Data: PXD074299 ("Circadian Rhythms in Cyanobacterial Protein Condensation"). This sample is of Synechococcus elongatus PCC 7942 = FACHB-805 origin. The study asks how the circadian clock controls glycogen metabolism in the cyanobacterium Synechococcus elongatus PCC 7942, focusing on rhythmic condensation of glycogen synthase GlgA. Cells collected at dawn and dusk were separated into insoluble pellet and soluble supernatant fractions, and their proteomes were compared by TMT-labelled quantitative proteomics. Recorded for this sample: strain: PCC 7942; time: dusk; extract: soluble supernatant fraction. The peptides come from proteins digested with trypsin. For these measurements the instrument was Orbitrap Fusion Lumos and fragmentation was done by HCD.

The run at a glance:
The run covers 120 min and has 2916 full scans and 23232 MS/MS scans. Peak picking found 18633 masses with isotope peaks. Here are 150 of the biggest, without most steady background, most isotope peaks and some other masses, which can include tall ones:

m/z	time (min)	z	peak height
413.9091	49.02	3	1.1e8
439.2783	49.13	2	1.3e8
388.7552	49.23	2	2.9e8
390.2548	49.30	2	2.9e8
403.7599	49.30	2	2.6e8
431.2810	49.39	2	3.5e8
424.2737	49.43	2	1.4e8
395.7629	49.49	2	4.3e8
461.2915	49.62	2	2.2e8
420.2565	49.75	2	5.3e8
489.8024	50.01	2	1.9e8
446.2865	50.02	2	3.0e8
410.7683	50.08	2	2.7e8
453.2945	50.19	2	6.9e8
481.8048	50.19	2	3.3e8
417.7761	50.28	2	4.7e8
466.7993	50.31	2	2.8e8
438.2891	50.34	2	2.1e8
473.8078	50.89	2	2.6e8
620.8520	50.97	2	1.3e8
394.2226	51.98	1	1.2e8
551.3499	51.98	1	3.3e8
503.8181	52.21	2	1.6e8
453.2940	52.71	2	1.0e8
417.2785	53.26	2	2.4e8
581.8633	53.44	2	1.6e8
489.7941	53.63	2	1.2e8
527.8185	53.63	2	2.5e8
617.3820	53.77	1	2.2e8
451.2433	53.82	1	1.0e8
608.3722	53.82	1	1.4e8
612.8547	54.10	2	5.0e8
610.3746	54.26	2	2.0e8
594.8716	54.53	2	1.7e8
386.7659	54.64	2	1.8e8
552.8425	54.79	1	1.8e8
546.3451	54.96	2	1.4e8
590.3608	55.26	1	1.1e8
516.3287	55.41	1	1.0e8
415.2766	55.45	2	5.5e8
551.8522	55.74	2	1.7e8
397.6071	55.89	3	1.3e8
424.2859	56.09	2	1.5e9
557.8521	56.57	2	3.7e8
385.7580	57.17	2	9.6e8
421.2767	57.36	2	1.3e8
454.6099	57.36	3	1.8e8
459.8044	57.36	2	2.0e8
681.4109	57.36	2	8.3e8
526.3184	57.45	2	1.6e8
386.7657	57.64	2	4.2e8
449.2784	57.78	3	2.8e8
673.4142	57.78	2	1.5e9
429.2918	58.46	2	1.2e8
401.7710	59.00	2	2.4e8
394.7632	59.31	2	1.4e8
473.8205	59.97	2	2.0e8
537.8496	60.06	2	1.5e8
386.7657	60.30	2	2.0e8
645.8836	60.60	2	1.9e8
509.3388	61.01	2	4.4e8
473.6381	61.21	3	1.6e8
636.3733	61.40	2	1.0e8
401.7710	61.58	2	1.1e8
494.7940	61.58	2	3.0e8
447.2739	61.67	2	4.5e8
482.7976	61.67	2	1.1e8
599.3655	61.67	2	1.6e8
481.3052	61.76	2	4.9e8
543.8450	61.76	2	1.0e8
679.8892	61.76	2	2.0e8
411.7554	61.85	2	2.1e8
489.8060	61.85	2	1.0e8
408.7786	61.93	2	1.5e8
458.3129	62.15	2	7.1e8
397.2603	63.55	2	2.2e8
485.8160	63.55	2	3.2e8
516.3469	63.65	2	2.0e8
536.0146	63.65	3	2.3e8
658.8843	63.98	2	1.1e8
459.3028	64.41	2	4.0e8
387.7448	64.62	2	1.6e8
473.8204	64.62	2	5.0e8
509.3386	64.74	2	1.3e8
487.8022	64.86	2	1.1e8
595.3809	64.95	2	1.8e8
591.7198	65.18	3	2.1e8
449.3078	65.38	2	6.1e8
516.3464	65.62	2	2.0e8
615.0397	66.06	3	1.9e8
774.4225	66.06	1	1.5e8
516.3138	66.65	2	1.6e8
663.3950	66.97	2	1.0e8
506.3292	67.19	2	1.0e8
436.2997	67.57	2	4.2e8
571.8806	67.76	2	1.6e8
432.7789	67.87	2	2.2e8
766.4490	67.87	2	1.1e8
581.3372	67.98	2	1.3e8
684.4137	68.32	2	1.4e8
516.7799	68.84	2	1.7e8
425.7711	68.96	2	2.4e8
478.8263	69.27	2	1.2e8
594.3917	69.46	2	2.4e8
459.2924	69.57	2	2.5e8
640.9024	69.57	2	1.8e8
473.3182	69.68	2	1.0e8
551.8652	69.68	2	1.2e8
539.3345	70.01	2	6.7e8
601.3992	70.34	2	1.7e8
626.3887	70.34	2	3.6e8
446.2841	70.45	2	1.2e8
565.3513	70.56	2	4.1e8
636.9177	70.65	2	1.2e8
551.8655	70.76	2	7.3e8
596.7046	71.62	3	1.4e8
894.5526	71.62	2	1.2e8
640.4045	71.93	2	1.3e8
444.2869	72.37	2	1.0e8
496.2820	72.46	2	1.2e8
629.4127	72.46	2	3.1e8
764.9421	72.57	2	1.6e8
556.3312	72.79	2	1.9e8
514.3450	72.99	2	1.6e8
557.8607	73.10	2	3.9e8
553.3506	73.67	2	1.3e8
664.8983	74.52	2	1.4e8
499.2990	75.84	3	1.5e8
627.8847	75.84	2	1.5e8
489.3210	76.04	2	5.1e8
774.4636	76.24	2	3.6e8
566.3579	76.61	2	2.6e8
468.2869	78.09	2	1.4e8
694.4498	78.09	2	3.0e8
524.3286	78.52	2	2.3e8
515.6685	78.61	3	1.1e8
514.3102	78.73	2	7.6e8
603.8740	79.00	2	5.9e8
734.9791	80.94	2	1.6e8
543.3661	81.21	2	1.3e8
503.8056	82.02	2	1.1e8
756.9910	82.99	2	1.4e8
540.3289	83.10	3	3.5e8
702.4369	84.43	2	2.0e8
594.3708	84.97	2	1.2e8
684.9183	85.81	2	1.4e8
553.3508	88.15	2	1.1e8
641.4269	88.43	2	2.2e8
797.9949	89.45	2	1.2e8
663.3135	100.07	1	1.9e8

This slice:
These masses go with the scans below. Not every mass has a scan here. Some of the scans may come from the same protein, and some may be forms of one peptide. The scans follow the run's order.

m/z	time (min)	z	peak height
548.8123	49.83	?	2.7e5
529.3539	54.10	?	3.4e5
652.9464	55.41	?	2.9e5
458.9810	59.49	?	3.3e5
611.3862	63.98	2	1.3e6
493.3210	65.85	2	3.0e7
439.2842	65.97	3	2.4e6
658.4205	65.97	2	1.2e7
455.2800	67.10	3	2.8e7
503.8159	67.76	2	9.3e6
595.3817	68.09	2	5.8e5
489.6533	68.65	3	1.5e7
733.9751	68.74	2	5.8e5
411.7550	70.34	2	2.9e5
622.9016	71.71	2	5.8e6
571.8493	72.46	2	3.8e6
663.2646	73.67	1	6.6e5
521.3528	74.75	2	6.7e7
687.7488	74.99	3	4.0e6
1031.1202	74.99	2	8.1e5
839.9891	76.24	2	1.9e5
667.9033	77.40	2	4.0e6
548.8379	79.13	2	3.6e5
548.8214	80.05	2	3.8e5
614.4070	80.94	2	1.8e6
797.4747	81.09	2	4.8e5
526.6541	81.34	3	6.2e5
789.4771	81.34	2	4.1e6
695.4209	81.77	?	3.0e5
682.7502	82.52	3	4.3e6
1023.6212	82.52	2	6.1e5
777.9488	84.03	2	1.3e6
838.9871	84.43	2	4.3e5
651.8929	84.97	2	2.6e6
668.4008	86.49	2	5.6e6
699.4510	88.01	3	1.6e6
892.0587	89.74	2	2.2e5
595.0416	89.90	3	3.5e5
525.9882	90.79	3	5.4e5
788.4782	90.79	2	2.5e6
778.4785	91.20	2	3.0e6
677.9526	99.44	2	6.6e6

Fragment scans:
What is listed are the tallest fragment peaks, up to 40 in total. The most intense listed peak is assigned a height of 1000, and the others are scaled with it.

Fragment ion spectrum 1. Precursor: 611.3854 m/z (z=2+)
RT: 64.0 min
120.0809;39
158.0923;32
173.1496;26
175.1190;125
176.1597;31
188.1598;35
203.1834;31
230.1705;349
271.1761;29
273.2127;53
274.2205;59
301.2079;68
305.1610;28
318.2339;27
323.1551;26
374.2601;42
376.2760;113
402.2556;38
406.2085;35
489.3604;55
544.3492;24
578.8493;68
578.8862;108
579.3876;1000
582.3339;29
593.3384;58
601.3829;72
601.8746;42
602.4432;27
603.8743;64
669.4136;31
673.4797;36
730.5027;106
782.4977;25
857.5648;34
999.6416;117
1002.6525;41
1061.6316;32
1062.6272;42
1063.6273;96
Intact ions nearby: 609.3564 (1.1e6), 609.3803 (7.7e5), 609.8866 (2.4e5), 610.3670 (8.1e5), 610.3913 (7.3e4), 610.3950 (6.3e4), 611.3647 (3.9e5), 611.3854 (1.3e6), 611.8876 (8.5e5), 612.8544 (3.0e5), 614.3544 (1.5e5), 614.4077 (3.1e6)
Fragment matches:
579.3876  prec-CH4SO²⁺
230.1705  tag ion
376.2760  y1
301.2079  b1
489.3604  y2
273.2127  a1
374.2601  a2
402.2556  b2
673.4797  y4
857.5648  y6-CH4SO
669.4136  b5-CH4SO
602.4432  y3
782.4977  b6-CH4SO
Ranking: {"(tmt)-ATM(ox)ALLK(tmt)": 0.90}
From: Nitrate/nitrite binding protein NrtA (nrtA, P38043)

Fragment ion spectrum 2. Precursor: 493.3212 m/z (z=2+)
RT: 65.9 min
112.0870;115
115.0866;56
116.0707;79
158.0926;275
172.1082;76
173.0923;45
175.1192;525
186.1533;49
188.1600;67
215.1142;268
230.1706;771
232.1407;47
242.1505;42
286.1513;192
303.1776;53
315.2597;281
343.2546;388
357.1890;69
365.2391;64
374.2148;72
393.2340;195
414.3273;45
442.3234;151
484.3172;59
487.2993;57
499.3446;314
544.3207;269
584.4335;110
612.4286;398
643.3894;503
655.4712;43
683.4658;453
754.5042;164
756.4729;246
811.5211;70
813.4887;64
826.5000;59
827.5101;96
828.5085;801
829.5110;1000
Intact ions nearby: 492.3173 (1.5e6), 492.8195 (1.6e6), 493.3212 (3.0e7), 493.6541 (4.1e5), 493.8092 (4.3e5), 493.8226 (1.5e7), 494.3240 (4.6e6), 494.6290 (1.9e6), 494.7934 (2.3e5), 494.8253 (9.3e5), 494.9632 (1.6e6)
Fragment matches:
230.1706  tag ion
175.1192  y1
643.3894  y7
683.4658  b5
612.4286  b4
343.2546  b1
499.3446  b3
315.2597  a1
158.0926  y1-NH3
544.3207  y6
215.1142  y2-NH3
286.1513  y3-NH3
754.5042  b6
442.3234  b2
112.0870  imm(R-NH3)
584.4335  a4
374.2148  y4
811.5211  b7
357.1890  y4-NH3
484.3172  prec-H2O²⁺
487.2993  y5
303.1776  y3
232.1407  y2
414.3273  a2
655.4712  a5
242.1505  internal GLA
Ranking: {"(tmt)-LVGLAAGR": 0.99}
From: 1-deoxy-D-xylulose 5-phosphate reductoisomerase (dxr, Q31N26)

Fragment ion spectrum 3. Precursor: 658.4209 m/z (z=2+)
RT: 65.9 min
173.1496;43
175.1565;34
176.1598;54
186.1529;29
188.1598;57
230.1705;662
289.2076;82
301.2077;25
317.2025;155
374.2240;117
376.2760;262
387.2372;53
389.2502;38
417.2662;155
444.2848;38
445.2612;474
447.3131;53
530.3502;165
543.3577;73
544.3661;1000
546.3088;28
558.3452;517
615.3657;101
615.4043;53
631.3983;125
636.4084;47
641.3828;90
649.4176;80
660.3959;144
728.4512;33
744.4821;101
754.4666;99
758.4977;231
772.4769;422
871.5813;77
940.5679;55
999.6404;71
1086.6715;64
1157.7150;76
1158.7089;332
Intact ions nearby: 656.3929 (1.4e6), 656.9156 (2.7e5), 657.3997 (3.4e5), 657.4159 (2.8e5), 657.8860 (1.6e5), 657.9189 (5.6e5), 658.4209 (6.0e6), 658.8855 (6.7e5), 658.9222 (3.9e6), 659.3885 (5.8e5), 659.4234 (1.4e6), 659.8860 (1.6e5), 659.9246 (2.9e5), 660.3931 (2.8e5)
Fragment matches:
544.3661  y3
230.1705  tag ion
558.3452  b4
445.2612  b3
772.4769  b6
376.2760  y1
758.4977  y5
530.3502  a4
417.2662  a3
317.2025  b1
374.2240  b2
744.4821  a6
754.4666  b6-H2O
641.3828  b5-H2O
289.2076  a1
649.4176  prec-H2O²⁺
871.5813  y6
999.6404  y8
940.5679  b8
447.3131  y2
Ranking: {"(tmt)-SGAITLPAK(tmt)": 0.99}
From: Beta sliding clamp (dnaN, P52023)

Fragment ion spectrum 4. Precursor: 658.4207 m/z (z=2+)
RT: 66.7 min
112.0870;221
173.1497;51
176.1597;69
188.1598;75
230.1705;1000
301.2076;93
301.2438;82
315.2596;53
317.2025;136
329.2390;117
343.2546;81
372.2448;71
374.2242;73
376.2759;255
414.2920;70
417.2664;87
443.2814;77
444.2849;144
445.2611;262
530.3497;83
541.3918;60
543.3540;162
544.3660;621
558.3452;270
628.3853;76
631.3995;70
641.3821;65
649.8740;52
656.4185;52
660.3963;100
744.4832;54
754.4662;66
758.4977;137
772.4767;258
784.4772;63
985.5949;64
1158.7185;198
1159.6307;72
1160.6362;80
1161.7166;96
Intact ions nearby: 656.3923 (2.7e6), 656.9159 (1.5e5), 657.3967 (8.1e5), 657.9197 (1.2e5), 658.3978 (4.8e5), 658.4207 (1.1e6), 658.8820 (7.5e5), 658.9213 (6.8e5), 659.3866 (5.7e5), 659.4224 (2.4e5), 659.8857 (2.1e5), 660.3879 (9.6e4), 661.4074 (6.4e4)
Same precursor as scan 3. Shared peaks include scan 3's b1, b2, b3, b4, b6, y1, y3 and y5.
Fragment matches:
230.1705  tag ion
544.3660  y3
558.3452  b4
445.2611  b3
772.4767  b6
376.2759  y1
758.4977  y5
317.2025  b1
417.2664  a3
530.3497  a4
374.2242  b2
754.4662  b6-H2O
641.3821  b5-H2O
744.4832  a6
Ranking: {"(tmt)-SGAITLPAK(tmt)": 0.99}
From: Beta sliding clamp (dnaN, P52023)

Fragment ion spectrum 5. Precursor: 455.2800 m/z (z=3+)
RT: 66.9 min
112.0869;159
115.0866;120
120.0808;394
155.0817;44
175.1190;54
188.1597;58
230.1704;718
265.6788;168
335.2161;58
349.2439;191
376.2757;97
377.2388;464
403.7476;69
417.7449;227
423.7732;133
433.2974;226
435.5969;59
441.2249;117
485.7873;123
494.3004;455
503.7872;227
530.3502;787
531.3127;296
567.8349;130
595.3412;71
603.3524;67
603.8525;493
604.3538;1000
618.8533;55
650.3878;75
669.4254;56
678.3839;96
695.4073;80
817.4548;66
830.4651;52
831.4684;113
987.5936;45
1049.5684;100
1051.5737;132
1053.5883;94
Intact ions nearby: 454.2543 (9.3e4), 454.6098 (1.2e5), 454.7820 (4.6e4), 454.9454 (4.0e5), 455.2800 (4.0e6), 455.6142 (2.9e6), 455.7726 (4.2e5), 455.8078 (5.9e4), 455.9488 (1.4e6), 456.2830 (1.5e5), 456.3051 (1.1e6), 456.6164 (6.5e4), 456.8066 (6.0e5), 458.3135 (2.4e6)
Fragment matches:
530.3502  y3
230.1704  tag ion
377.2388  b1
494.3004  y7²⁺
120.0808  imm(F)
531.3127  b3
417.7449  b5²⁺
433.2974  y2
349.2439  a1
265.6788  y3²⁺
112.0869  imm(R-NH3)
376.2757  y1
678.3839  b4
650.3878  a4
817.4548  b5-NH3
335.2161  y4-NH3²⁺
669.4254  y4-NH3
987.5936  y7
155.0817  internal PG
Ranking: {"(tmt)-FPGFRPGK(tmt)": 0.99}
From: Trigger factor (tig, Q935Z3)

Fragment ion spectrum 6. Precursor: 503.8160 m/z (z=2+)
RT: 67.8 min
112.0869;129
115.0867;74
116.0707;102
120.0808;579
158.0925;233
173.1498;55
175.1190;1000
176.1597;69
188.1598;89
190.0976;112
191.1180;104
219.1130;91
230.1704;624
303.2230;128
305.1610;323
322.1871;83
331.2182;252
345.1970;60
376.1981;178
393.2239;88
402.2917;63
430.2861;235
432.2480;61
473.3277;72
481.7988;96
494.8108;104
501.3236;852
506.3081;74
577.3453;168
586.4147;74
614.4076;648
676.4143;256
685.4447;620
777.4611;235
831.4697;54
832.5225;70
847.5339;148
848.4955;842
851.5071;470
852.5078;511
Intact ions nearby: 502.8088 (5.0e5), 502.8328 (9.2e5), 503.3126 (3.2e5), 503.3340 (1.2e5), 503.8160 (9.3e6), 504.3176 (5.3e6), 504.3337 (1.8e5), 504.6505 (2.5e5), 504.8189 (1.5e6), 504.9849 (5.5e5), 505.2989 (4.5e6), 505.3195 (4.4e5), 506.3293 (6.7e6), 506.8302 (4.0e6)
Fragment matches:
175.1190  y1
501.3236  b3
614.4076  b4
230.1704  tag ion
685.4447  b5
120.0808  imm(F)
305.1610  y2-NH3
676.4143  y6
331.2182  b1
430.2861  b2
158.0925  y1-NH3
376.1981  y3-NH3
577.3453  y5
112.0869  imm(R-NH3)
303.2230  a1
494.8108  prec-H2O²⁺
191.1180  internal AF-CO
219.1130  internal AF
393.2239  y3
322.1871  y2
506.3081  y4
586.4147  a4
473.3277  a3
402.2917  a2
Ranking: {"(tmt)-TVAIAFR": 0.99}
From: Transcriptional regulator, XRE family (Synpcc7942_1056, Q31PD3)

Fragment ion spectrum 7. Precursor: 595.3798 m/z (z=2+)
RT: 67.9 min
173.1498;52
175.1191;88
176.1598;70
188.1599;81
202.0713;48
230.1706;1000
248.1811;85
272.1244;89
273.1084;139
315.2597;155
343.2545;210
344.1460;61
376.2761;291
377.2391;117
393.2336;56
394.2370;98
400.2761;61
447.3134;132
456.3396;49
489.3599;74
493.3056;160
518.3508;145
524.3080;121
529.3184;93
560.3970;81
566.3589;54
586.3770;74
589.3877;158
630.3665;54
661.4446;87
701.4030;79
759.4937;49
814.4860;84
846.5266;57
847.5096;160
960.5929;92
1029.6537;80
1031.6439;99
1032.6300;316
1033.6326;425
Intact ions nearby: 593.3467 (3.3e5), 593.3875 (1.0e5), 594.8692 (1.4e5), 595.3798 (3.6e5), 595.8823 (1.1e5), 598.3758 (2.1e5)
Fragment matches:
230.1706  tag ion
376.2761  y1
343.2545  b1
847.5096  y6
315.2597  a1
529.3184  b3
661.4446  y4
814.4860  b6
560.3970  y3
701.4030  b5
586.3770  prec-H2O²⁺
489.3599  y2
400.2761  b2
630.3665  b4
Ranking: {"(tmt)-LGETALK(tmt)": 0.99}
From: Trigger factor (tig, Q935Z3)

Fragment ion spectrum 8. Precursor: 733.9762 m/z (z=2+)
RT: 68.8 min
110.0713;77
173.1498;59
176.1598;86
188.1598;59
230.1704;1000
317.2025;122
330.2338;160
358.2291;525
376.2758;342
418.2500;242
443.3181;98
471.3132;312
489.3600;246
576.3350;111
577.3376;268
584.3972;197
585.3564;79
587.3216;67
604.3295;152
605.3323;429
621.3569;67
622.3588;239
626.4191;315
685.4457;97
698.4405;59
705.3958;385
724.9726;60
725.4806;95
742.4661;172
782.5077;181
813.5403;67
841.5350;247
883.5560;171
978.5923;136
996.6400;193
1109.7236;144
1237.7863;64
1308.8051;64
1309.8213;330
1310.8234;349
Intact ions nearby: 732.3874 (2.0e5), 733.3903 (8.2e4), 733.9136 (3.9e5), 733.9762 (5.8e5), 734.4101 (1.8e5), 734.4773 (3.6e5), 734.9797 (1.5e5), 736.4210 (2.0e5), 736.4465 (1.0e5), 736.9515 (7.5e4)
Fragment matches:
230.1704  tag ion
358.2291  b1
376.2758  y1
626.4191  y3
471.3132  b2
841.5350  b6
489.3600  y2
584.3972  b3
996.6400  y7
782.5077  y5
742.4661  b5
883.5560  y6
330.2338  a1
1109.7236  y8
978.5923  b7
443.3181  a2
685.4457  b4
725.4806  y4
110.0713  imm(H)
813.5403  a6
724.9726  prec-H2O²⁺
Ranking: {"(tmt)-QILTGVHLK(tmt)": 0.99}
From: Beta sliding clamp (dnaN, P52023)

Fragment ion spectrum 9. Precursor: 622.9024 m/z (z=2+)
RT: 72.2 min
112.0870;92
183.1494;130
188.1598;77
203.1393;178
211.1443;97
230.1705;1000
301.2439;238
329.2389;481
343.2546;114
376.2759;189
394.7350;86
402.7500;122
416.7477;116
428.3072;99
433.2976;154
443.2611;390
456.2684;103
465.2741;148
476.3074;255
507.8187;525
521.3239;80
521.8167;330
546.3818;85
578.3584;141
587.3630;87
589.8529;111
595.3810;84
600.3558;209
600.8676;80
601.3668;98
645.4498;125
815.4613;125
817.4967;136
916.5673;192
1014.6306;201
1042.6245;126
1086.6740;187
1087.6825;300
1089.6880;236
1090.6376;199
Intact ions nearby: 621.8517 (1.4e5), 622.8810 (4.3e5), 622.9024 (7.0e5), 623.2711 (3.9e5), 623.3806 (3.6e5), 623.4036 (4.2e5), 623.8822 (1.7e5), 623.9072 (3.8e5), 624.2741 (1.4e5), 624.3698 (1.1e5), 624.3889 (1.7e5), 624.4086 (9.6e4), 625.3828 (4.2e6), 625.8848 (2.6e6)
Fragment matches:
230.1705  tag ion
329.2389  b1
301.2439  a1
600.3558  b4
916.5673  y7
376.2759  y1
433.2976  y2
817.4967  y6
645.4498  y4
428.3072  b2
601.3668  b4 iso1
546.3818  y3
Ranking: {"(tmt)-VVGDVLGK(tmt)": 0.99}
From: DNA topoisomerase (ATP-hydrolyzing) (Synpcc7942_1694, Q31MJ5)

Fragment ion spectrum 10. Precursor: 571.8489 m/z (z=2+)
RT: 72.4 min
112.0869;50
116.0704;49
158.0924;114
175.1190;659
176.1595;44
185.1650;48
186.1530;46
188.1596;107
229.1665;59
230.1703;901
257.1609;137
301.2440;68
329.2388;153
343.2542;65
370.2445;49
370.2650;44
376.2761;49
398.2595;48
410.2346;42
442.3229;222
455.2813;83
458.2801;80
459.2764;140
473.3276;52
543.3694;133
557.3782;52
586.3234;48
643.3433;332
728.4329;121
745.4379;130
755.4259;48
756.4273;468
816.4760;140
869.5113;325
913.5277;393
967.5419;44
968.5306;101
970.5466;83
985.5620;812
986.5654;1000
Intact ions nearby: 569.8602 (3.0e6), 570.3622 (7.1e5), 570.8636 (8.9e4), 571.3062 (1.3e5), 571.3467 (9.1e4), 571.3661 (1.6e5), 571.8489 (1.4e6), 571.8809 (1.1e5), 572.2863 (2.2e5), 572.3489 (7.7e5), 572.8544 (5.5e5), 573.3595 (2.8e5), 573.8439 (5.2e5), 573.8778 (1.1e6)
Fragment matches:
230.1703  tag ion
175.1190  y1
756.4273  b6
643.3433  b5
869.5113  b7
816.4760  y8
257.1609  y2-NH3
745.4379  y7
728.4329  a6
158.0924  y1-NH3
455.2813  b3
557.3782  y5
112.0869  imm(R-NH3)
370.2445  y3-NH3
586.3234  b4
398.2595  b2
370.2650  a2
Ranking: {"(tmt)-PAGMGLLVR": 0.99}
From: Ribonuclease, Rne/Rng family (Synpcc7942_0878, Q31PW1)

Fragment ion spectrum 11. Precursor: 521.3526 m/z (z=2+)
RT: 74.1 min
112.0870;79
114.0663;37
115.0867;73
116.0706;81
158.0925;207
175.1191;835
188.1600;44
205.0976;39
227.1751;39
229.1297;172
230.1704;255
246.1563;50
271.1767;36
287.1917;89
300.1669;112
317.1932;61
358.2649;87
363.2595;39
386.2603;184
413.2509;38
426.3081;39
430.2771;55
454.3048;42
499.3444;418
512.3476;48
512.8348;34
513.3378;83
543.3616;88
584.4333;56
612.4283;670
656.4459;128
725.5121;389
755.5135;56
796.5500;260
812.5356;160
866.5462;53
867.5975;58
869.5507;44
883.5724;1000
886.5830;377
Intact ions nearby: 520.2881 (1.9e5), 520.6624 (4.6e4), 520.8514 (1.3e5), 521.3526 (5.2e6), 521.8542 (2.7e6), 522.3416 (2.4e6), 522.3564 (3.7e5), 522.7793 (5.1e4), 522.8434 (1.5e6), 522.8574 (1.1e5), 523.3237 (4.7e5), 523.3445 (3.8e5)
Fragment matches:
175.1191  y1
612.4283  b4
499.3444  b3
725.5121  b5
796.5500  b6
230.1704  tag ion
158.0925  y1-NH3
386.2603  b2
229.1297  y2-NH3
656.4459  y6
300.1669  y3-NH3
287.1917  b1
543.3616  y5
358.2649  a2
112.0870  imm(R-NH3)
317.1932  y3
584.4333  a4
755.5135  y7
430.2771  y4
246.1563  y2
512.3476  prec-H2O²⁺
227.1751  internal LL
413.2509  y4-NH3
512.8348  prec-NH3²⁺
Ranking: {"(tmt)-GVLLLAAR": 0.99}
From: Cofactor assembly of complex C subunit B (Synpcc7942_1673, Q31ML6)

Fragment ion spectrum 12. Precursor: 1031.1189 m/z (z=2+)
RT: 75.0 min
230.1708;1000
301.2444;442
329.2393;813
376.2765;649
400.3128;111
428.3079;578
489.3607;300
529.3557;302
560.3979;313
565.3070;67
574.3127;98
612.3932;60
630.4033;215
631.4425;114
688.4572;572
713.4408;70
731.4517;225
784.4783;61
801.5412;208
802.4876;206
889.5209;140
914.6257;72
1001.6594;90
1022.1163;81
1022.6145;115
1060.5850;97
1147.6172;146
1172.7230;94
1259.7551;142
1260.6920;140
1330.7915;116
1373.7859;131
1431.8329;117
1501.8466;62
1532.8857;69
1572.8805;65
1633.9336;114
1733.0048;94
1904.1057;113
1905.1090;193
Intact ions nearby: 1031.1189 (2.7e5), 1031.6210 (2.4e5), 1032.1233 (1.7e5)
Fragment matches:
230.1708  tag ion
329.2393  b1
376.2765  y1
428.3079  b2
688.4572  y5
301.2444  a1
560.3979  y3
529.3557  b3
489.3607  y2
731.4517  b5
630.4033  b4
801.5412  y6
802.4876  b6
1147.6172  b10
1259.7551  y11
1260.6920  b11
889.5209  b7
1373.7859  b12
1431.8329  y13
1330.7915  y12
1022.6145  prec-NH3²⁺
1633.9336  y15
400.3128  a2
1060.5850  b9
1733.0048  y16
1172.7230  y10
1001.6594  y8
1022.1163  prec-H2O²⁺
914.6257  y7
713.4408  b5-H2O
1532.8857  y14
1572.8805  b15
1501.8466  b14
784.4783  b6-H2O
612.3932  b4-H2O
Ranking: {"(tmt)-VVTTTASGNSLIGAAIK(tmt)": 0.99}
From: DUF2190 family protein (Synpcc7942_0735, Q31QA2)

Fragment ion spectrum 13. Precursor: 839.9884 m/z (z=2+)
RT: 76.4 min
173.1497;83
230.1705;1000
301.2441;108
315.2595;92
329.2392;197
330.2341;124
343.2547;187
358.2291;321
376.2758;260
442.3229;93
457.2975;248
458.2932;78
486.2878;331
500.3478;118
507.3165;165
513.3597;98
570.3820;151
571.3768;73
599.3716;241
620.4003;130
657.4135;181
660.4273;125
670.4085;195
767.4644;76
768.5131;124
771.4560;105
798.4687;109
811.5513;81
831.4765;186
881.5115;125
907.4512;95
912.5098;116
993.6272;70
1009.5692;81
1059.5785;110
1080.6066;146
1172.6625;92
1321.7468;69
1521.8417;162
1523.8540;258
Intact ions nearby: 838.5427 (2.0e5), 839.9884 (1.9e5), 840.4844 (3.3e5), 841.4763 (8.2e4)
Fragment matches:
230.1705  tag ion
486.2878  b2
358.2291  b1
376.2758  y1
599.3716  b3
670.4085  b4
831.4765  prec-NH3²⁺
507.3165  y2
1080.6066  y7
620.4003  y3
881.5115  y5
330.2341  a1
912.5098  b6
1059.5785  b7
798.4687  b5
1172.6625  b8
1009.5692  y6
458.2932  a2
767.4644  y4
571.3768  a3
1321.7468  y9
Ranking: {"(tmt)-QQLAQNFLMK(tmt)": 0.99}
From: Circularly permuted ATP-grasp type 2 domain-containing protein (Synpcc7942_1032, Q31PF7)

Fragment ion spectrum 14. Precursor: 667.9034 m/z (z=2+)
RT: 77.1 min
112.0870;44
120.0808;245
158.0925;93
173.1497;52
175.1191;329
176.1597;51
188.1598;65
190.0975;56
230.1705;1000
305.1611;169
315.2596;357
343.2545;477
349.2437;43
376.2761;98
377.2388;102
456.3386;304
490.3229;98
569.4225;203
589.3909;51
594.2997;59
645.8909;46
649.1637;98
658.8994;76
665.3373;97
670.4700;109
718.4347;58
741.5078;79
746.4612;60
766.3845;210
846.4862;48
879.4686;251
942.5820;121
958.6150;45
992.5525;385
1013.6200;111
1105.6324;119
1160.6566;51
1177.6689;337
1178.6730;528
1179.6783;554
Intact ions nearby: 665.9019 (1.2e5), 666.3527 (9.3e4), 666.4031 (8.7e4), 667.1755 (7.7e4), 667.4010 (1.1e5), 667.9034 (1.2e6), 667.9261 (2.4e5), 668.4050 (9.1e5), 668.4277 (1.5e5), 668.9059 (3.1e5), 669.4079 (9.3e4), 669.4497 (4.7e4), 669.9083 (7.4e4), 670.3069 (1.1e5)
Fragment matches:
230.1705  tag ion
343.2545  b1
992.5525  y10
315.2596  a1
175.1191  y1
456.3386  b2
879.4686  y9
120.0808  imm(F)
766.3845  y8
569.4225  b3
305.1611  y2-NH3
942.5820  b8
1013.6200  b9
670.4700  b4
665.3373  y7
158.0925  y1-NH3
741.5078  b5
658.8994  prec-H2O²⁺
594.2997  y6
112.0870  imm(R-NH3)
Ranking: {"(tmt)-ILLTASGGAFR": 0.99}
From: 1-deoxy-D-xylulose 5-phosphate reductoisomerase (dxr, Q31N26)

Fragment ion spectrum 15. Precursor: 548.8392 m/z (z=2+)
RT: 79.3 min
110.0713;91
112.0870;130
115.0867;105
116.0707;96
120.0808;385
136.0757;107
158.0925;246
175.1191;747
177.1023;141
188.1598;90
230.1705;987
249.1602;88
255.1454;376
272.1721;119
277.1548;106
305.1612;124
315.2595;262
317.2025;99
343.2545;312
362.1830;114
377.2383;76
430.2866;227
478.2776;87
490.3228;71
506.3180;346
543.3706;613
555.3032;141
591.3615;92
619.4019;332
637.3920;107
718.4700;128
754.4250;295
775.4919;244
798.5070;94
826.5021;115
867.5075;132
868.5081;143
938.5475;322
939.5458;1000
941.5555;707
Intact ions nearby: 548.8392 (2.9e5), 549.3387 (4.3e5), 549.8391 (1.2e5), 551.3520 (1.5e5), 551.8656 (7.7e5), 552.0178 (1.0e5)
Fragment matches:
230.1705  tag ion
175.1191  y1
120.0808  imm(F)
506.3180  b2
619.4019  b3
343.2545  b1
754.4250  y6
315.2595  a1
158.0925  y1-NH3
775.4919  b5
112.0870  imm(R-NH3)
718.4700  b4
305.1612  y2-NH3
362.1830  y3-NH3
136.0757  imm(Y)
591.3615  y5
478.2776  y4
Ranking: {"(tmt)-IYIVGFR": 0.99}
From: Cytosine-specific methyltransferase (Synpcc7942_2460, Q31KC9)

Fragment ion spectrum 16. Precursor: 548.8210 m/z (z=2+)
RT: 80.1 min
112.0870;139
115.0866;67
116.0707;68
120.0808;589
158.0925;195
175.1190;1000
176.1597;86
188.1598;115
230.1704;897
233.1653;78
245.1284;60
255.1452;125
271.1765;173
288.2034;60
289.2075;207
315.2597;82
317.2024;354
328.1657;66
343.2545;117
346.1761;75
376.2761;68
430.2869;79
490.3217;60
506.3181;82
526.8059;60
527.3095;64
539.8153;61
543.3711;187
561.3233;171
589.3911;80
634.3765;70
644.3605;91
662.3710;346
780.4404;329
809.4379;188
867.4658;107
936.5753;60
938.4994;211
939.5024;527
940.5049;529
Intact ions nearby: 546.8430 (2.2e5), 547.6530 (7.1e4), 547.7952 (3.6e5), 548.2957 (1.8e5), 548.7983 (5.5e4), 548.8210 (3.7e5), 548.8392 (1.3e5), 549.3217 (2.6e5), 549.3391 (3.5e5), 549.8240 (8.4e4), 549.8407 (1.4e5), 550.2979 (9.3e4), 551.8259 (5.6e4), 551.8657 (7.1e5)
Fragment matches:
175.1190  y1
230.1704  tag ion
120.0808  imm(F)
317.2024  b1
662.3710  b4
780.4404  y6
289.2075  a1
158.0925  y1-NH3
809.4379  b5
271.1765  y2-NH3
561.3233  b3
112.0870  imm(R-NH3)
644.3605  b4-H2O
346.1761  internal PFT
634.3765  a4
328.1657  internal PFT-H2O
539.8153  prec-H2O²⁺
245.1284  internal PF
288.2034  y2
Ranking: {"(tmt)-SPFTFLR": 0.99}
From: DUF2252 domain-containing protein (Synpcc7942_1504, Q31N35)

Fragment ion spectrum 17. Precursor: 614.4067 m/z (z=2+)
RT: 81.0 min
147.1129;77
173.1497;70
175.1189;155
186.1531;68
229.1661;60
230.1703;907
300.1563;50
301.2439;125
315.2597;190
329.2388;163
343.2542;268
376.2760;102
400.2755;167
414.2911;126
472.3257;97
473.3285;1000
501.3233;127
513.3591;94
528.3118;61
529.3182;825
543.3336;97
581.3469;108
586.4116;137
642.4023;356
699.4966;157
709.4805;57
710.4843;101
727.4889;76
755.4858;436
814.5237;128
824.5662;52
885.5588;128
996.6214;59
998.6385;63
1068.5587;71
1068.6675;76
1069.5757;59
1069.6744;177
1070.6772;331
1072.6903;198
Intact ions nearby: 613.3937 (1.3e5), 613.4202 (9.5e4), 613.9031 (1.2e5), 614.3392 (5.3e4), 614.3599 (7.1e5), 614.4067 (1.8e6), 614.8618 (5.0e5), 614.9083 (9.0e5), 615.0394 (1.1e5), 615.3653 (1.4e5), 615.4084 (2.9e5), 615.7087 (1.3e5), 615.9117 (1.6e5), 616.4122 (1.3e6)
Fragment matches:
473.3285  y2
230.1703  tag ion
529.3182  b3
755.4858  b5
642.4023  b4
343.2542  b1
315.2597  a1
699.4966  y4
586.4116  y3
814.5237  y5
885.5588  y6
501.3233  a3
414.2911  b2
376.2760  y1
727.4889  a5
300.1563  internal ADL
Ranking: {"(tmt)-LADLLPK(tmt)": 0.99}
From: Probable proteinase (Synpcc7942_1622, Q31MR7)

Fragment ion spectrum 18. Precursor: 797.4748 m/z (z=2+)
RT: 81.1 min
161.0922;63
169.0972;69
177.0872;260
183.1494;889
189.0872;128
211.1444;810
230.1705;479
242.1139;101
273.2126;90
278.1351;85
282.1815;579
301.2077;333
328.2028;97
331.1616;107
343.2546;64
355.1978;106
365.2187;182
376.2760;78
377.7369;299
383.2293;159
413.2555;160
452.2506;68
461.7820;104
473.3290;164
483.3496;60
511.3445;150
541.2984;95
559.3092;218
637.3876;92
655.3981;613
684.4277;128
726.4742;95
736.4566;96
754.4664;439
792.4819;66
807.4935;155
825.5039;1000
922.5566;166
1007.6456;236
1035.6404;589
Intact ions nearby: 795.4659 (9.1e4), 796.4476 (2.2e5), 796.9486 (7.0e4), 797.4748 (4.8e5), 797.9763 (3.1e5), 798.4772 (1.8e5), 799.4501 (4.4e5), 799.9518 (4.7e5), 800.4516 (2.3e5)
Fragment matches:
825.5039  b6
183.1494  internal PI-CO
211.1444  internal PI
655.3981  b4
1035.6404  b8
282.1815  internal API
230.1705  tag ion
754.4664  b5
301.2077  b1
177.0872  y2
1007.6456  a8
559.3092  y6
922.5566  b7
383.2293  internal PLAT
807.4935  b6-H2O
189.0872  internal TS
331.1616  y4-H2O
355.1978  internal P(ox)IQ
736.4566  b5-H2O
541.2984  y6-H2O
726.4742  a5
637.3876  b4-H2O
273.2126  a1
278.1351  y3
169.0972  internal AP
161.0922  internal TS-CO
Ranking: {"(tmt)-AP(ox)IQVAPIPLATSA": 0.40}
From: Nitrate import ATP-binding protein NrtC (nrtC, P38045), if the peptide is right

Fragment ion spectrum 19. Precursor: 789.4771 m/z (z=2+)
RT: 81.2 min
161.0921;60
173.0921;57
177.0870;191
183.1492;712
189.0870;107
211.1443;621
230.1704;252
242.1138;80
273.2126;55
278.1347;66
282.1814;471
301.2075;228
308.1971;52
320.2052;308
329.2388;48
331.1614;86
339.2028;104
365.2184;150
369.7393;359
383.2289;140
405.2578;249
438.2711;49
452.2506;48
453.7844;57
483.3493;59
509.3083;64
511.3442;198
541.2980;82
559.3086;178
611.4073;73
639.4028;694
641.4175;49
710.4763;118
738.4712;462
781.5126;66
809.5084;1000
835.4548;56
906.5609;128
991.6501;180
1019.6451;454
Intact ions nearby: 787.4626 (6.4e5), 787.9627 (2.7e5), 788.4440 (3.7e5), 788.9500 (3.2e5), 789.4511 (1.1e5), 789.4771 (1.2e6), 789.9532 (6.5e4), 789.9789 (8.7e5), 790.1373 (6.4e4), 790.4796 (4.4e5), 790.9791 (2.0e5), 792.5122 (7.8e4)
Fragment matches:
809.5084  b6
183.1492  internal PI-CO
639.4028  b4
211.1443  internal PI
282.1814  internal API
738.4712  b5
1019.6451  b8
230.1704  tag ion
301.2075  b1
511.3442  b3
177.0870  y2
991.6501  a8
559.3086  y6
383.2289  internal PLAT
906.5609  b7
710.4763  a5
189.0870  internal TS
339.2028  internal PIQ
331.1614  y4-H2O
541.2980  y6-H2O
611.4073  a4
781.5126  a6
278.1347  y3
509.3083  internal PIQVA
161.0921  internal TS-CO
483.3493  a3
173.0921  internal AT
273.2126  a1
308.1971  internal PIP
438.2711  internal PIQV
Ranking: {"(tmt)-APIQVAPIPLATSA": 0.99}
From: Nitrate import ATP-binding protein NrtC (nrtC, P38045)

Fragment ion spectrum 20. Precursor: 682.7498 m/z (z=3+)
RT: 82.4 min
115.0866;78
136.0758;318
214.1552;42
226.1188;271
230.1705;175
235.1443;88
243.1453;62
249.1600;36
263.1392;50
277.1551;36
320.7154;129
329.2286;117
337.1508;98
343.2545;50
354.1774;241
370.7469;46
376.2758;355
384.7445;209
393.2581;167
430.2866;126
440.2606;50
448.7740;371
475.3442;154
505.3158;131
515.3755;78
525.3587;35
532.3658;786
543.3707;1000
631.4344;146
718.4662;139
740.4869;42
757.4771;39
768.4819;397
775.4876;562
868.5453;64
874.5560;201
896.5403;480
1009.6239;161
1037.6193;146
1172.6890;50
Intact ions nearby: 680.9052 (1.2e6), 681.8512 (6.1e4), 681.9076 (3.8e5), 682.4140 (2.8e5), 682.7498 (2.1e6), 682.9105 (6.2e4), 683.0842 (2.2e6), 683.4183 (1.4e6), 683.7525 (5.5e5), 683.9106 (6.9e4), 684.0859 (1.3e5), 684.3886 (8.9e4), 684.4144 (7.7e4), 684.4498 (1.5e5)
Fragment matches:
543.3707  b3
532.3658  y3
775.4876  y6
896.5403  b6
768.4819  b5
376.2758  y1
136.0758  imm(Y)
226.1188  internal PQ
354.1774  internal PQQ
874.5560  y7
230.1705  tag ion
1009.6239  b7
475.3442  y2
1037.6193  y8
631.4344  y4
718.4662  y5
430.2866  b2
235.1443  internal YV-CO
515.3755  a3
868.5453  a6
263.1392  internal YV
343.2545  b1
1172.6890  b8
740.4869  a5
757.4771  y6-H2O
249.1600  internal IY-CO
277.1551  internal IY
525.3587  b3-H2O
Ranking: {"(tmt)-LSLPQQIYVGSVGVK(tmt)": 0.99}
From: inositol-phosphate phosphatase (Synpcc7942_0173, Q31RW4)

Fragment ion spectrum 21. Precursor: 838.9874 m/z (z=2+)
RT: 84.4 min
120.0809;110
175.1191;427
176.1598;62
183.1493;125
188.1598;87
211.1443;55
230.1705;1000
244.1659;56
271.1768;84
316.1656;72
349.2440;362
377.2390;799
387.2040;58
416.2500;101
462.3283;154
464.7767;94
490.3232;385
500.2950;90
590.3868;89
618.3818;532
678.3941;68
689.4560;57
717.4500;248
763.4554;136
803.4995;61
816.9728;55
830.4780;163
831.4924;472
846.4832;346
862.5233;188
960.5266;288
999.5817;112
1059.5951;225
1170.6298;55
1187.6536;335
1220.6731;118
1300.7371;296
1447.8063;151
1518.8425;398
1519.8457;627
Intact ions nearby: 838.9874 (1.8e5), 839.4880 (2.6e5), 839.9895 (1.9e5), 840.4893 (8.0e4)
Fragment matches:
230.1705  tag ion
377.2390  b1
618.3818  b3
831.4924  b5
175.1191  y1
490.3232  b2
349.2440  a1
846.4832  y8
1187.6536  y11
1300.7371  y12
960.5266  y9
717.4500  b4
1059.5951  y10
830.4780  prec-NH3²⁺
462.3283  a2
999.5817  b7
120.0809  imm(F)
590.3868  a3
271.1768  y2-NH3
316.1656  internal PAF
678.3941  y6
803.4995  a5
387.2040  internal PAFA
689.4560  a4
1170.6298  y11-NH3
Ranking: {"(tmt)-FIQVNPAFAATLR": 0.99}
From: histidine kinase (Synpcc7942_1357, Q31NI2)

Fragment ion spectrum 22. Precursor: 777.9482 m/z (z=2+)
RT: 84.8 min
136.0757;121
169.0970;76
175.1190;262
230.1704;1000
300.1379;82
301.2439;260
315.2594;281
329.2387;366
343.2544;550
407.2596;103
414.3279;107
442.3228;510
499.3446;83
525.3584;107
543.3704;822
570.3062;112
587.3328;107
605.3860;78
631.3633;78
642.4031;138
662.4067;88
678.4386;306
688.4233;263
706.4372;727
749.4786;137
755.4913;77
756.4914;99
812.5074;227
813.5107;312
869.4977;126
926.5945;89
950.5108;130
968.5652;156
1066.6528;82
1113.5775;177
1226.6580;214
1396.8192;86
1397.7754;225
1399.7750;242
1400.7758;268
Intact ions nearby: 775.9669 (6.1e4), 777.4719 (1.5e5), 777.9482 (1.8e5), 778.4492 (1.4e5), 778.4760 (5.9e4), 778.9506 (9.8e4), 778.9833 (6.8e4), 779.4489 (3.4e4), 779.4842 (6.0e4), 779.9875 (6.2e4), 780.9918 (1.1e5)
Fragment matches:
230.1704  tag ion
706.4372  b4
442.3228  b2
329.2387  b1
678.4386  a4
688.4233  b4-H2O
175.1190  y1
301.2439  a1
1226.6580  y10
1113.5775  y9
968.5652  b6
950.5108  y8
869.4977  b5
136.0757  imm(Y)
570.3062  y5-NH3
587.3328  y5
414.3279  a2
300.1379  internal PAM
605.3860  b3
169.0970  internal PA
Ranking: {"(tmt)-VIYTYVPAMIR": 0.99}
From: Circularly permuted ATP-grasp type 2 domain-containing protein (Synpcc7942_1032, Q31PF7)

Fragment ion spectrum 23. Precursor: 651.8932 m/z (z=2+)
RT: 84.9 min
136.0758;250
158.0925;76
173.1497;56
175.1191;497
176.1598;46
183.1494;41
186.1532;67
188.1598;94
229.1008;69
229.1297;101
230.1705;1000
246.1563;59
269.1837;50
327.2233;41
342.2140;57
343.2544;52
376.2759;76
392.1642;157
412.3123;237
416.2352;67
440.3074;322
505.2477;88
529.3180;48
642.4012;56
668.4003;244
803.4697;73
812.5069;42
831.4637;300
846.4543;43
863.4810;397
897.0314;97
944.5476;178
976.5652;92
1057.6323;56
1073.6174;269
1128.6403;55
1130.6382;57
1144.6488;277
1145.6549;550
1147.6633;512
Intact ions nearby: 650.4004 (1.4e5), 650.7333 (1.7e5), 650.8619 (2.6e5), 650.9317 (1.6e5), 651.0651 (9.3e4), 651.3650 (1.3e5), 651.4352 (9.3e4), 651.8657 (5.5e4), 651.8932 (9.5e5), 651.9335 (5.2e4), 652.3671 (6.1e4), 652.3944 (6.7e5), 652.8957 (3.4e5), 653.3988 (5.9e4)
Fragment matches:
230.1705  tag ion
175.1191  y1
863.4810  y7
440.3074  b2
831.4637  b5
136.0758  imm(Y)
668.4003  b4
412.3123  a2
944.5476  b6
392.1642  internal PMY
229.1297  y2-NH3
976.5652  y8
505.2477  internal LPMY
158.0925  y1-NH3
803.4697  a5
229.1008  internal PM
246.1563  y2
342.2140  y3-NH3
1057.6323  b7
846.4543  y7-NH3
327.2233  b1
Ranking: {"(tmt)-PLPMYILAR": 0.99}
From: Nitrate/nitrite binding protein NrtA (nrtA, P38043)

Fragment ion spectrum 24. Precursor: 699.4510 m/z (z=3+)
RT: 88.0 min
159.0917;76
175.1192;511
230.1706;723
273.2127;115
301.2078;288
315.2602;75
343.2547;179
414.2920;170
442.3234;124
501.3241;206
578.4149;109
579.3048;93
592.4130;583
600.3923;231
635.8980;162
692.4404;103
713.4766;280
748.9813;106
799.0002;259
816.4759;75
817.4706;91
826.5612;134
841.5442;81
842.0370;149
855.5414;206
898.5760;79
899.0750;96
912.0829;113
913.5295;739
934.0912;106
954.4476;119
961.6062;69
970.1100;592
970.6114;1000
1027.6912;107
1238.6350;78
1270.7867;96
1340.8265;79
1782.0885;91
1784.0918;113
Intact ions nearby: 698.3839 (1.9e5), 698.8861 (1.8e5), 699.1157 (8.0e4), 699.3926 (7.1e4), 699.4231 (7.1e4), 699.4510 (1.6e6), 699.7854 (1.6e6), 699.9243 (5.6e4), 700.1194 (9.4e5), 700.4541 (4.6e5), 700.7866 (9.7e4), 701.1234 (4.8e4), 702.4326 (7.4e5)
Fragment matches:
913.5295  y9
230.1706  tag ion
592.4130  b7²⁺
175.1192  y1
301.2078  b1
713.4766  b5
799.0002  b12²⁺
600.3923  b4
855.5414  b13²⁺
501.3241  b3
414.2920  b2
635.8980  y10²⁺
842.0370  y14²⁺
826.5612  b6
273.2127  a1
912.0829  b14²⁺
748.9813  y12²⁺
692.4404  y11²⁺
1270.7867  y10
899.0750  y15²⁺ iso1
898.5760  y15²⁺
816.4759  y8
Ranking: {"(tmt)-ALSVLIK(tmt)PAGMGLLVR": 0.99}
From: Ribonuclease, Rne/Rng family (Synpcc7942_0878, Q31PW1)

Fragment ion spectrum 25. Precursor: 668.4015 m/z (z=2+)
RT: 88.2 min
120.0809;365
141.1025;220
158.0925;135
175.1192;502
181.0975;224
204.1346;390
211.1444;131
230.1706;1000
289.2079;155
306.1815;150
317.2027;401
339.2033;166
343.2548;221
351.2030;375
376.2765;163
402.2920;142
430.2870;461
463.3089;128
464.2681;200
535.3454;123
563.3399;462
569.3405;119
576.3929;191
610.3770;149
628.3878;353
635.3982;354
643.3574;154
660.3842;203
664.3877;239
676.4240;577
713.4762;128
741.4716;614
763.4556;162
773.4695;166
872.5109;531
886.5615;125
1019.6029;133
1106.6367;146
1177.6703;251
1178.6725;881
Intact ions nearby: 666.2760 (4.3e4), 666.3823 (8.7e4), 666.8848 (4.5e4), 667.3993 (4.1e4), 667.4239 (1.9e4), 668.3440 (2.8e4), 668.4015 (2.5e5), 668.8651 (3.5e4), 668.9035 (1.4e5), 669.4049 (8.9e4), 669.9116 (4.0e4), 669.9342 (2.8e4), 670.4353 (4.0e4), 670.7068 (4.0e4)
Fragment matches:
230.1706  tag ion
676.4240  b4
175.1192  y1
563.3399  b3
317.2027  b1
120.0809  imm(F)
660.3842  y5
464.2681  b2
339.2033  internal PLQ
773.4695  b5
289.2079  a1
643.3574  y5-NH3
158.0925  y1-NH3
1019.6029  y8
886.5615  b6
535.3454  a3
Ranking: {"(tmt)-SFVLPLQFR": 0.99}
From: Uncharacterized protein (Synpcc7942_0757, Q31Q80)

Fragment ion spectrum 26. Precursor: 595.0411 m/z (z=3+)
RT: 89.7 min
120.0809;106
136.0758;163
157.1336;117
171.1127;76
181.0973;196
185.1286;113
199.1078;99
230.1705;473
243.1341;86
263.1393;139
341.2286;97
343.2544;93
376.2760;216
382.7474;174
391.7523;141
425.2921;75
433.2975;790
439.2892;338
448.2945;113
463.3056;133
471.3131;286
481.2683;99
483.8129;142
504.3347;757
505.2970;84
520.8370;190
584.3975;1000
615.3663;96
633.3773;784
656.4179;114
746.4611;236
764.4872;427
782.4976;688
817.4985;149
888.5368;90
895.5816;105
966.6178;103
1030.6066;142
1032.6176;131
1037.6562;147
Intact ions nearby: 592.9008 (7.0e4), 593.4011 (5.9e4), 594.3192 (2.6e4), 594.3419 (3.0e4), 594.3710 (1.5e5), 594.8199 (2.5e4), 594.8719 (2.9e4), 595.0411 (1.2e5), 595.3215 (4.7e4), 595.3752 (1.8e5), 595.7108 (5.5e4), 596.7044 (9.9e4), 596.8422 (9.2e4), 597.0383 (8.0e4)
Fragment matches:
584.3975  b4
433.2975  y2
633.3773  y4
504.3347  y3
782.4976  b6
230.1705  tag ion
764.4872  b6-H2O
471.3131  b3
746.4611  y5
376.2760  y1
181.0973  internal PT-H2O
817.4985  y6
1037.6562  b9
157.1336  internal IA-CO
185.1286  internal IA
895.5816  b7
966.6178  b8
199.1078  internal PT
615.3663  y4-H2O
888.5368  y7
243.1341  internal IE
171.1127  internal GL
Ranking: {"(tmt)-AGLLPTIAAIEAGK(tmt)": 0.99}
From: 1-deoxy-D-xylulose 5-phosphate reductoisomerase (dxr, Q31N26)

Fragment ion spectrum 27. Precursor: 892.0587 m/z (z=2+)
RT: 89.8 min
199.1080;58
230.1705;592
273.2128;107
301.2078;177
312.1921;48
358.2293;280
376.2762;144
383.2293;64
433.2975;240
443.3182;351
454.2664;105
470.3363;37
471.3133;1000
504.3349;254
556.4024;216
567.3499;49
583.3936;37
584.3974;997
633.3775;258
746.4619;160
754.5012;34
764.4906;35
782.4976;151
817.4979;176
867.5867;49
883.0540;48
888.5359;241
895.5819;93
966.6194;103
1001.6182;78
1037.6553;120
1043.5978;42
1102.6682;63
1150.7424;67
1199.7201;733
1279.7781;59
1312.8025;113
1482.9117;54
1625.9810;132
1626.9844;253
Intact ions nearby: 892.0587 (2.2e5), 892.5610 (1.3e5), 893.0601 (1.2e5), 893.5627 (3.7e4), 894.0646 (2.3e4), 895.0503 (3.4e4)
Same neutral mass as scan 26, in a different charge state and at about the same time. Recurring here: that scan's b9, y1, y2, y3, y4, y5, y6 and y7.
Fragment matches:
471.3133  b3
584.3974  b4
1199.7201  y10
230.1705  tag ion
443.3182  a3
358.2293  b2
633.3775  y4
504.3349  y3
888.5359  y7
433.2975  y2
556.4024  a4
301.2078  b1
817.4979  y6
746.4619  y5
782.4976  b6
376.2762  y1
1037.6553  b9
1312.8025  y11
273.2128  a1
454.2664  internal PTIAA
966.6194  b8
895.5819  b7
1001.6182  y8
1150.7424  b10
383.2293  internal PTIA
1102.6682  y9
1279.7781  b11
199.1080  internal PT
1482.9117  y13
867.5867  a7
567.3499  internal PTIAAI
883.0540  prec-H2O²⁺
312.1921  internal LPT
764.4906  b6-H2O
754.5012  a6
Ranking: {"(tmt)-AGLLPTIAAIEAGK(tmt)": 0.99}
From: 1-deoxy-D-xylulose 5-phosphate reductoisomerase (dxr, Q31N26)

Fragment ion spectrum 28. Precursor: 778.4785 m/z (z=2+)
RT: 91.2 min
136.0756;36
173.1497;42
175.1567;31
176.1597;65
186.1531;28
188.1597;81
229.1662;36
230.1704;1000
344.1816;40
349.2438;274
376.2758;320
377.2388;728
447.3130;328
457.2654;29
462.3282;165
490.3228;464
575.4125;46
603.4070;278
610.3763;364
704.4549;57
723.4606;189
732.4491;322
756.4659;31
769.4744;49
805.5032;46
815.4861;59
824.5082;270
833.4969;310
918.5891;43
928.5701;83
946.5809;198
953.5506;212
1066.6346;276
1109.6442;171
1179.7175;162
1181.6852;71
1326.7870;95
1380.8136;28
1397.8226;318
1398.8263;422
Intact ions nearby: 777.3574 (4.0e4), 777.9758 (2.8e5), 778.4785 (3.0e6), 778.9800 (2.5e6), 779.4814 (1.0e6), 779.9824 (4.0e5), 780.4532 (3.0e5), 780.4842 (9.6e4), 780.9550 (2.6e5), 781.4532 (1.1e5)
Fragment matches:
230.1704  tag ion
377.2388  b1
490.3228  b2
610.3763  y3
447.3130  y2
732.4491  b4
376.2758  y1
833.4969  b5
603.4070  b3
1066.6346  y7
349.2438  a1
824.5082  y5
953.5506  y6
946.5809  b6
723.4606  y4
1109.6442  b7
462.3282  a2
1179.7175  y8
928.5701  b6-H2O
815.4861  b5-H2O
704.4549  a4
769.4744  prec-H2O²⁺
805.5032  a5
575.4125  a3
918.5891  a6
344.1816  internal LET
136.0756  imm(Y)
457.2654  internal ILET
Ranking: {"(tmt)-FILETLYAK(tmt)": 0.99}
From: Diguanylate cyclase with PAS/PAC sensor (Synpcc7942_0490, Q31QZ7)

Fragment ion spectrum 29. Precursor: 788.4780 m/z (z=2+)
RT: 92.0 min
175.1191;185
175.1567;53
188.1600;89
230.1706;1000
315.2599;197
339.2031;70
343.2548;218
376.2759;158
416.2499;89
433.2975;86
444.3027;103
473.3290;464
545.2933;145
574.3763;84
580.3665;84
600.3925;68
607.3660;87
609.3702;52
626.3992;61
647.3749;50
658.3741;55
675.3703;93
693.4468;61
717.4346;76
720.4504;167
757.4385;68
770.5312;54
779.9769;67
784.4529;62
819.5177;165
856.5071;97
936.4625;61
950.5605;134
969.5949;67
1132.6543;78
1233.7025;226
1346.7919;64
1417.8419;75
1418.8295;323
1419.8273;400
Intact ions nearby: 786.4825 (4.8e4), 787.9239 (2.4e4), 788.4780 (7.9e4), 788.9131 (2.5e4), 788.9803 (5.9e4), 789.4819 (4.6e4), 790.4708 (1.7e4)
Fragment matches:
230.1706  tag ion
1233.7025  y10
343.2548  b1
315.2599  a1
175.1191  y1
720.4504  b4
819.5177  b5
950.5605  b6
444.3027  b2
856.5071  y7
607.3660  b3
1132.6543  y9
339.2031  internal PIQ
757.4385  y6
969.5949  y8
626.3992  y5
609.3702  y5-NH3
Ranking: {"(tmt)-ITYLVMPIQLR": 0.99}
From: Beta sliding clamp (dnaN, P52023)

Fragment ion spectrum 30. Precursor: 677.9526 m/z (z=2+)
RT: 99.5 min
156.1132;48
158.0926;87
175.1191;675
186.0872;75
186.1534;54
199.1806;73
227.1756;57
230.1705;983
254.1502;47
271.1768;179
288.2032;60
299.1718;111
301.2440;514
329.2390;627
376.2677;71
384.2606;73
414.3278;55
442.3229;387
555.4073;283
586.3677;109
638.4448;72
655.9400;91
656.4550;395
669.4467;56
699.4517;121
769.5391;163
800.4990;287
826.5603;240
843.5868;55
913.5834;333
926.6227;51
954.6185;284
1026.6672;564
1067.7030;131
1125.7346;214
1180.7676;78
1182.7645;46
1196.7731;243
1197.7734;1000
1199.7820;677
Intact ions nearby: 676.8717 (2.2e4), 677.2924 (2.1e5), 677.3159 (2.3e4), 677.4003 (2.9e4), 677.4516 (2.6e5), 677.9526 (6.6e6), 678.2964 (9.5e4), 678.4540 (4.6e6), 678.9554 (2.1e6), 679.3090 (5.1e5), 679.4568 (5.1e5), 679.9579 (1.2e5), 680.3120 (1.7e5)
Fragment matches:
230.1705  tag ion
175.1191  y1
329.2390  b1
1026.6672  y9
301.2440  a1
656.4550  b4
442.3229  b2
913.5834  y8
800.4990  y7
954.6185  b7
555.4073  b3
826.5603  b6
271.1768  y2-NH3
769.5391  b5
1067.7030  b8
699.4517  y6
299.1718  internal LGQ
586.3677  y5
158.0926  y1-NH3
186.0872  internal GQ
199.1806  internal LL-CO
384.2606  y3-NH3
638.4448  b4-H2O
288.2032  y2
227.1756  internal LL
669.4467  prec-NH3²⁺
414.3278  a2
926.6227  a7
Ranking: {"(tmt)-VLLTLGQLLR": 0.99}
From: Hemolysin A (Synpcc7942_0319, Q31RG8)

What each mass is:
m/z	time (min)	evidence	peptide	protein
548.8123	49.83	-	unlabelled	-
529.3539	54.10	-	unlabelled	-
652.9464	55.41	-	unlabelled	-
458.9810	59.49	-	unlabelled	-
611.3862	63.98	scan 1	(tmt)-ATM(ox)ALLK(tmt)	nrtA
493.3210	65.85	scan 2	(tmt)-LVGLAAGR	dxr
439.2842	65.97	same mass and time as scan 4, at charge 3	(tmt)-SGAITLPAK(tmt)	dnaN
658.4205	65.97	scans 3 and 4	(tmt)-SGAITLPAK(tmt)	dnaN
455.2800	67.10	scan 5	(tmt)-FPGFRPGK(tmt)	tig
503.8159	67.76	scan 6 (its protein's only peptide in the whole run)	(tmt)-TVAIAFR	Transcriptional regulator, XRE family (Q31PD3) (rests on one peptide)
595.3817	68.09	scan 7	(tmt)-LGETALK(tmt)	tig
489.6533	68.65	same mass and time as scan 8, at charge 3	(tmt)-QILTGVHLK(tmt)	dnaN
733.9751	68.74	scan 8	(tmt)-QILTGVHLK(tmt)	dnaN
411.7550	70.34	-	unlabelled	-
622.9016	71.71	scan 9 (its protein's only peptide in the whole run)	(tmt)-VVGDVLGK(tmt)	DNA topoisomerase (ATP-hydrolyzing) (Q31MJ5) (rests on one peptide)
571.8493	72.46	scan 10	(tmt)-PAGMGLLVR	Ribonuclease, Rne/Rng family (Q31PW1)
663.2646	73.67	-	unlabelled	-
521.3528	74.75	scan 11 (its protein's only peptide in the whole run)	(tmt)-GVLLLAAR	Cofactor assembly of complex C subunit B (Q31ML6) (rests on one peptide)
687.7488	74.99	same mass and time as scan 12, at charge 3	(tmt)-VVTTTASGNSLIGAAIK(tmt)	DUF2190 family protein (Q31QA2)
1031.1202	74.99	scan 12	(tmt)-VVTTTASGNSLIGAAIK(tmt)	DUF2190 family protein (Q31QA2)
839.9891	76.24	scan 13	(tmt)-QQLAQNFLMK(tmt)	Circularly permuted ATP-grasp type 2 domain-containing protein (Q31PF7)
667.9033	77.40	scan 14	(tmt)-ILLTASGGAFR	dxr
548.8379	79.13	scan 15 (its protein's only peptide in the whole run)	(tmt)-IYIVGFR	Cytosine-specific methyltransferase (Q31KC9) (rests on one peptide)
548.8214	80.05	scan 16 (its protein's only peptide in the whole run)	(tmt)-SPFTFLR	DUF2252 domain-containing protein (Q31N35) (rests on one peptide)
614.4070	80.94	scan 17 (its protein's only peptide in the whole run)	(tmt)-LADLLPK(tmt)	Probable proteinase (Q31MR7) (rests on one peptide)
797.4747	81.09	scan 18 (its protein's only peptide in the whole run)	(tmt)-AP(ox)IQVAPIPLATSA (only a guess)	nrtC, if the peptide is right (rests on one peptide)
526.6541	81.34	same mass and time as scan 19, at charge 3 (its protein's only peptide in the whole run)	(tmt)-APIQVAPIPLATSA	nrtC (rests on one peptide)
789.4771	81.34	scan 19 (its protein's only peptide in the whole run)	(tmt)-APIQVAPIPLATSA	nrtC (rests on one peptide)
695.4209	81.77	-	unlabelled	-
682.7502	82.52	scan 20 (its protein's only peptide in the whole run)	(tmt)-LSLPQQIYVGSVGVK(tmt)	inositol-phosphate phosphatase (Q31RW4) (rests on one peptide)
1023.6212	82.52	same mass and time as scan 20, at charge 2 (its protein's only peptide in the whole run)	(tmt)-LSLPQQIYVGSVGVK(tmt)	inositol-phosphate phosphatase (Q31RW4) (rests on one peptide)
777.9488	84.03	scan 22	(tmt)-VIYTYVPAMIR	Circularly permuted ATP-grasp type 2 domain-containing protein (Q31PF7)
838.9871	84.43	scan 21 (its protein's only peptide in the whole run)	(tmt)-FIQVNPAFAATLR	histidine kinase (Q31NI2) (rests on one peptide)
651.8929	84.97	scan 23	(tmt)-PLPMYILAR	nrtA
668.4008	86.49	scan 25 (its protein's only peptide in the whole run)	(tmt)-SFVLPLQFR	Uncharacterized protein (Q31Q80) (rests on one peptide)
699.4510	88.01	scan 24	(tmt)-ALSVLIK(tmt)PAGMGLLVR	Ribonuclease, Rne/Rng family (Q31PW1)
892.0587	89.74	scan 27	(tmt)-AGLLPTIAAIEAGK(tmt)	dxr
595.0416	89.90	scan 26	(tmt)-AGLLPTIAAIEAGK(tmt)	dxr
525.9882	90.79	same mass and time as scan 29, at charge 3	(tmt)-ITYLVMPIQLR	dnaN
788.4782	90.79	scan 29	(tmt)-ITYLVMPIQLR	dnaN
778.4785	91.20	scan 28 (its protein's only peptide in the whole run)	(tmt)-FILETLYAK(tmt)	Diguanylate cyclase with PAS/PAC sensor (Q31QZ7) (rests on one peptide)
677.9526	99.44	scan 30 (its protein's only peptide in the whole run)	(tmt)-VLLTLGQLLR	Hemolysin A (Q31RG8) (rests on one peptide)

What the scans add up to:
- Scans 1 and 23: 2 peptides of Nitrate/nitrite binding protein NrtA (nrtA, P38043). These scans cover residues 136-144 and 283-289 of its 443 residues.
- Scans 2, 14, 26 and 27: 3 peptides of 1-deoxy-D-xylulose 5-phosphate reductoisomerase (dxr, Q31N26). These scans cover residues 30-37, 105-118 and 181-191 of its 402 residues.
- Scans 3, 4, 8 and 29: 3 peptides of Beta sliding clamp (dnaN, P52023). These scans cover residues 66-74, 154-162 and 364-374 of its 375 residues.
- Scans 5 and 7: 2 peptides of Trigger factor (tig, Q935Z3). These scans cover residues 43-50 and 60-66 of its 474 residues.
- Scans 10 and 24: 2 peptides of Ribonuclease, Rne/Rng family (Synpcc7942_0878, Q31PW1). These scans cover residues 199-214 of its 808 residues.
- Scans 13 and 22: 2 peptides of Circularly permuted ATP-grasp type 2 domain-containing protein (Synpcc7942_1032, Q31PF7). These scans cover residues 45-54 and 325-335 of its 488 residues.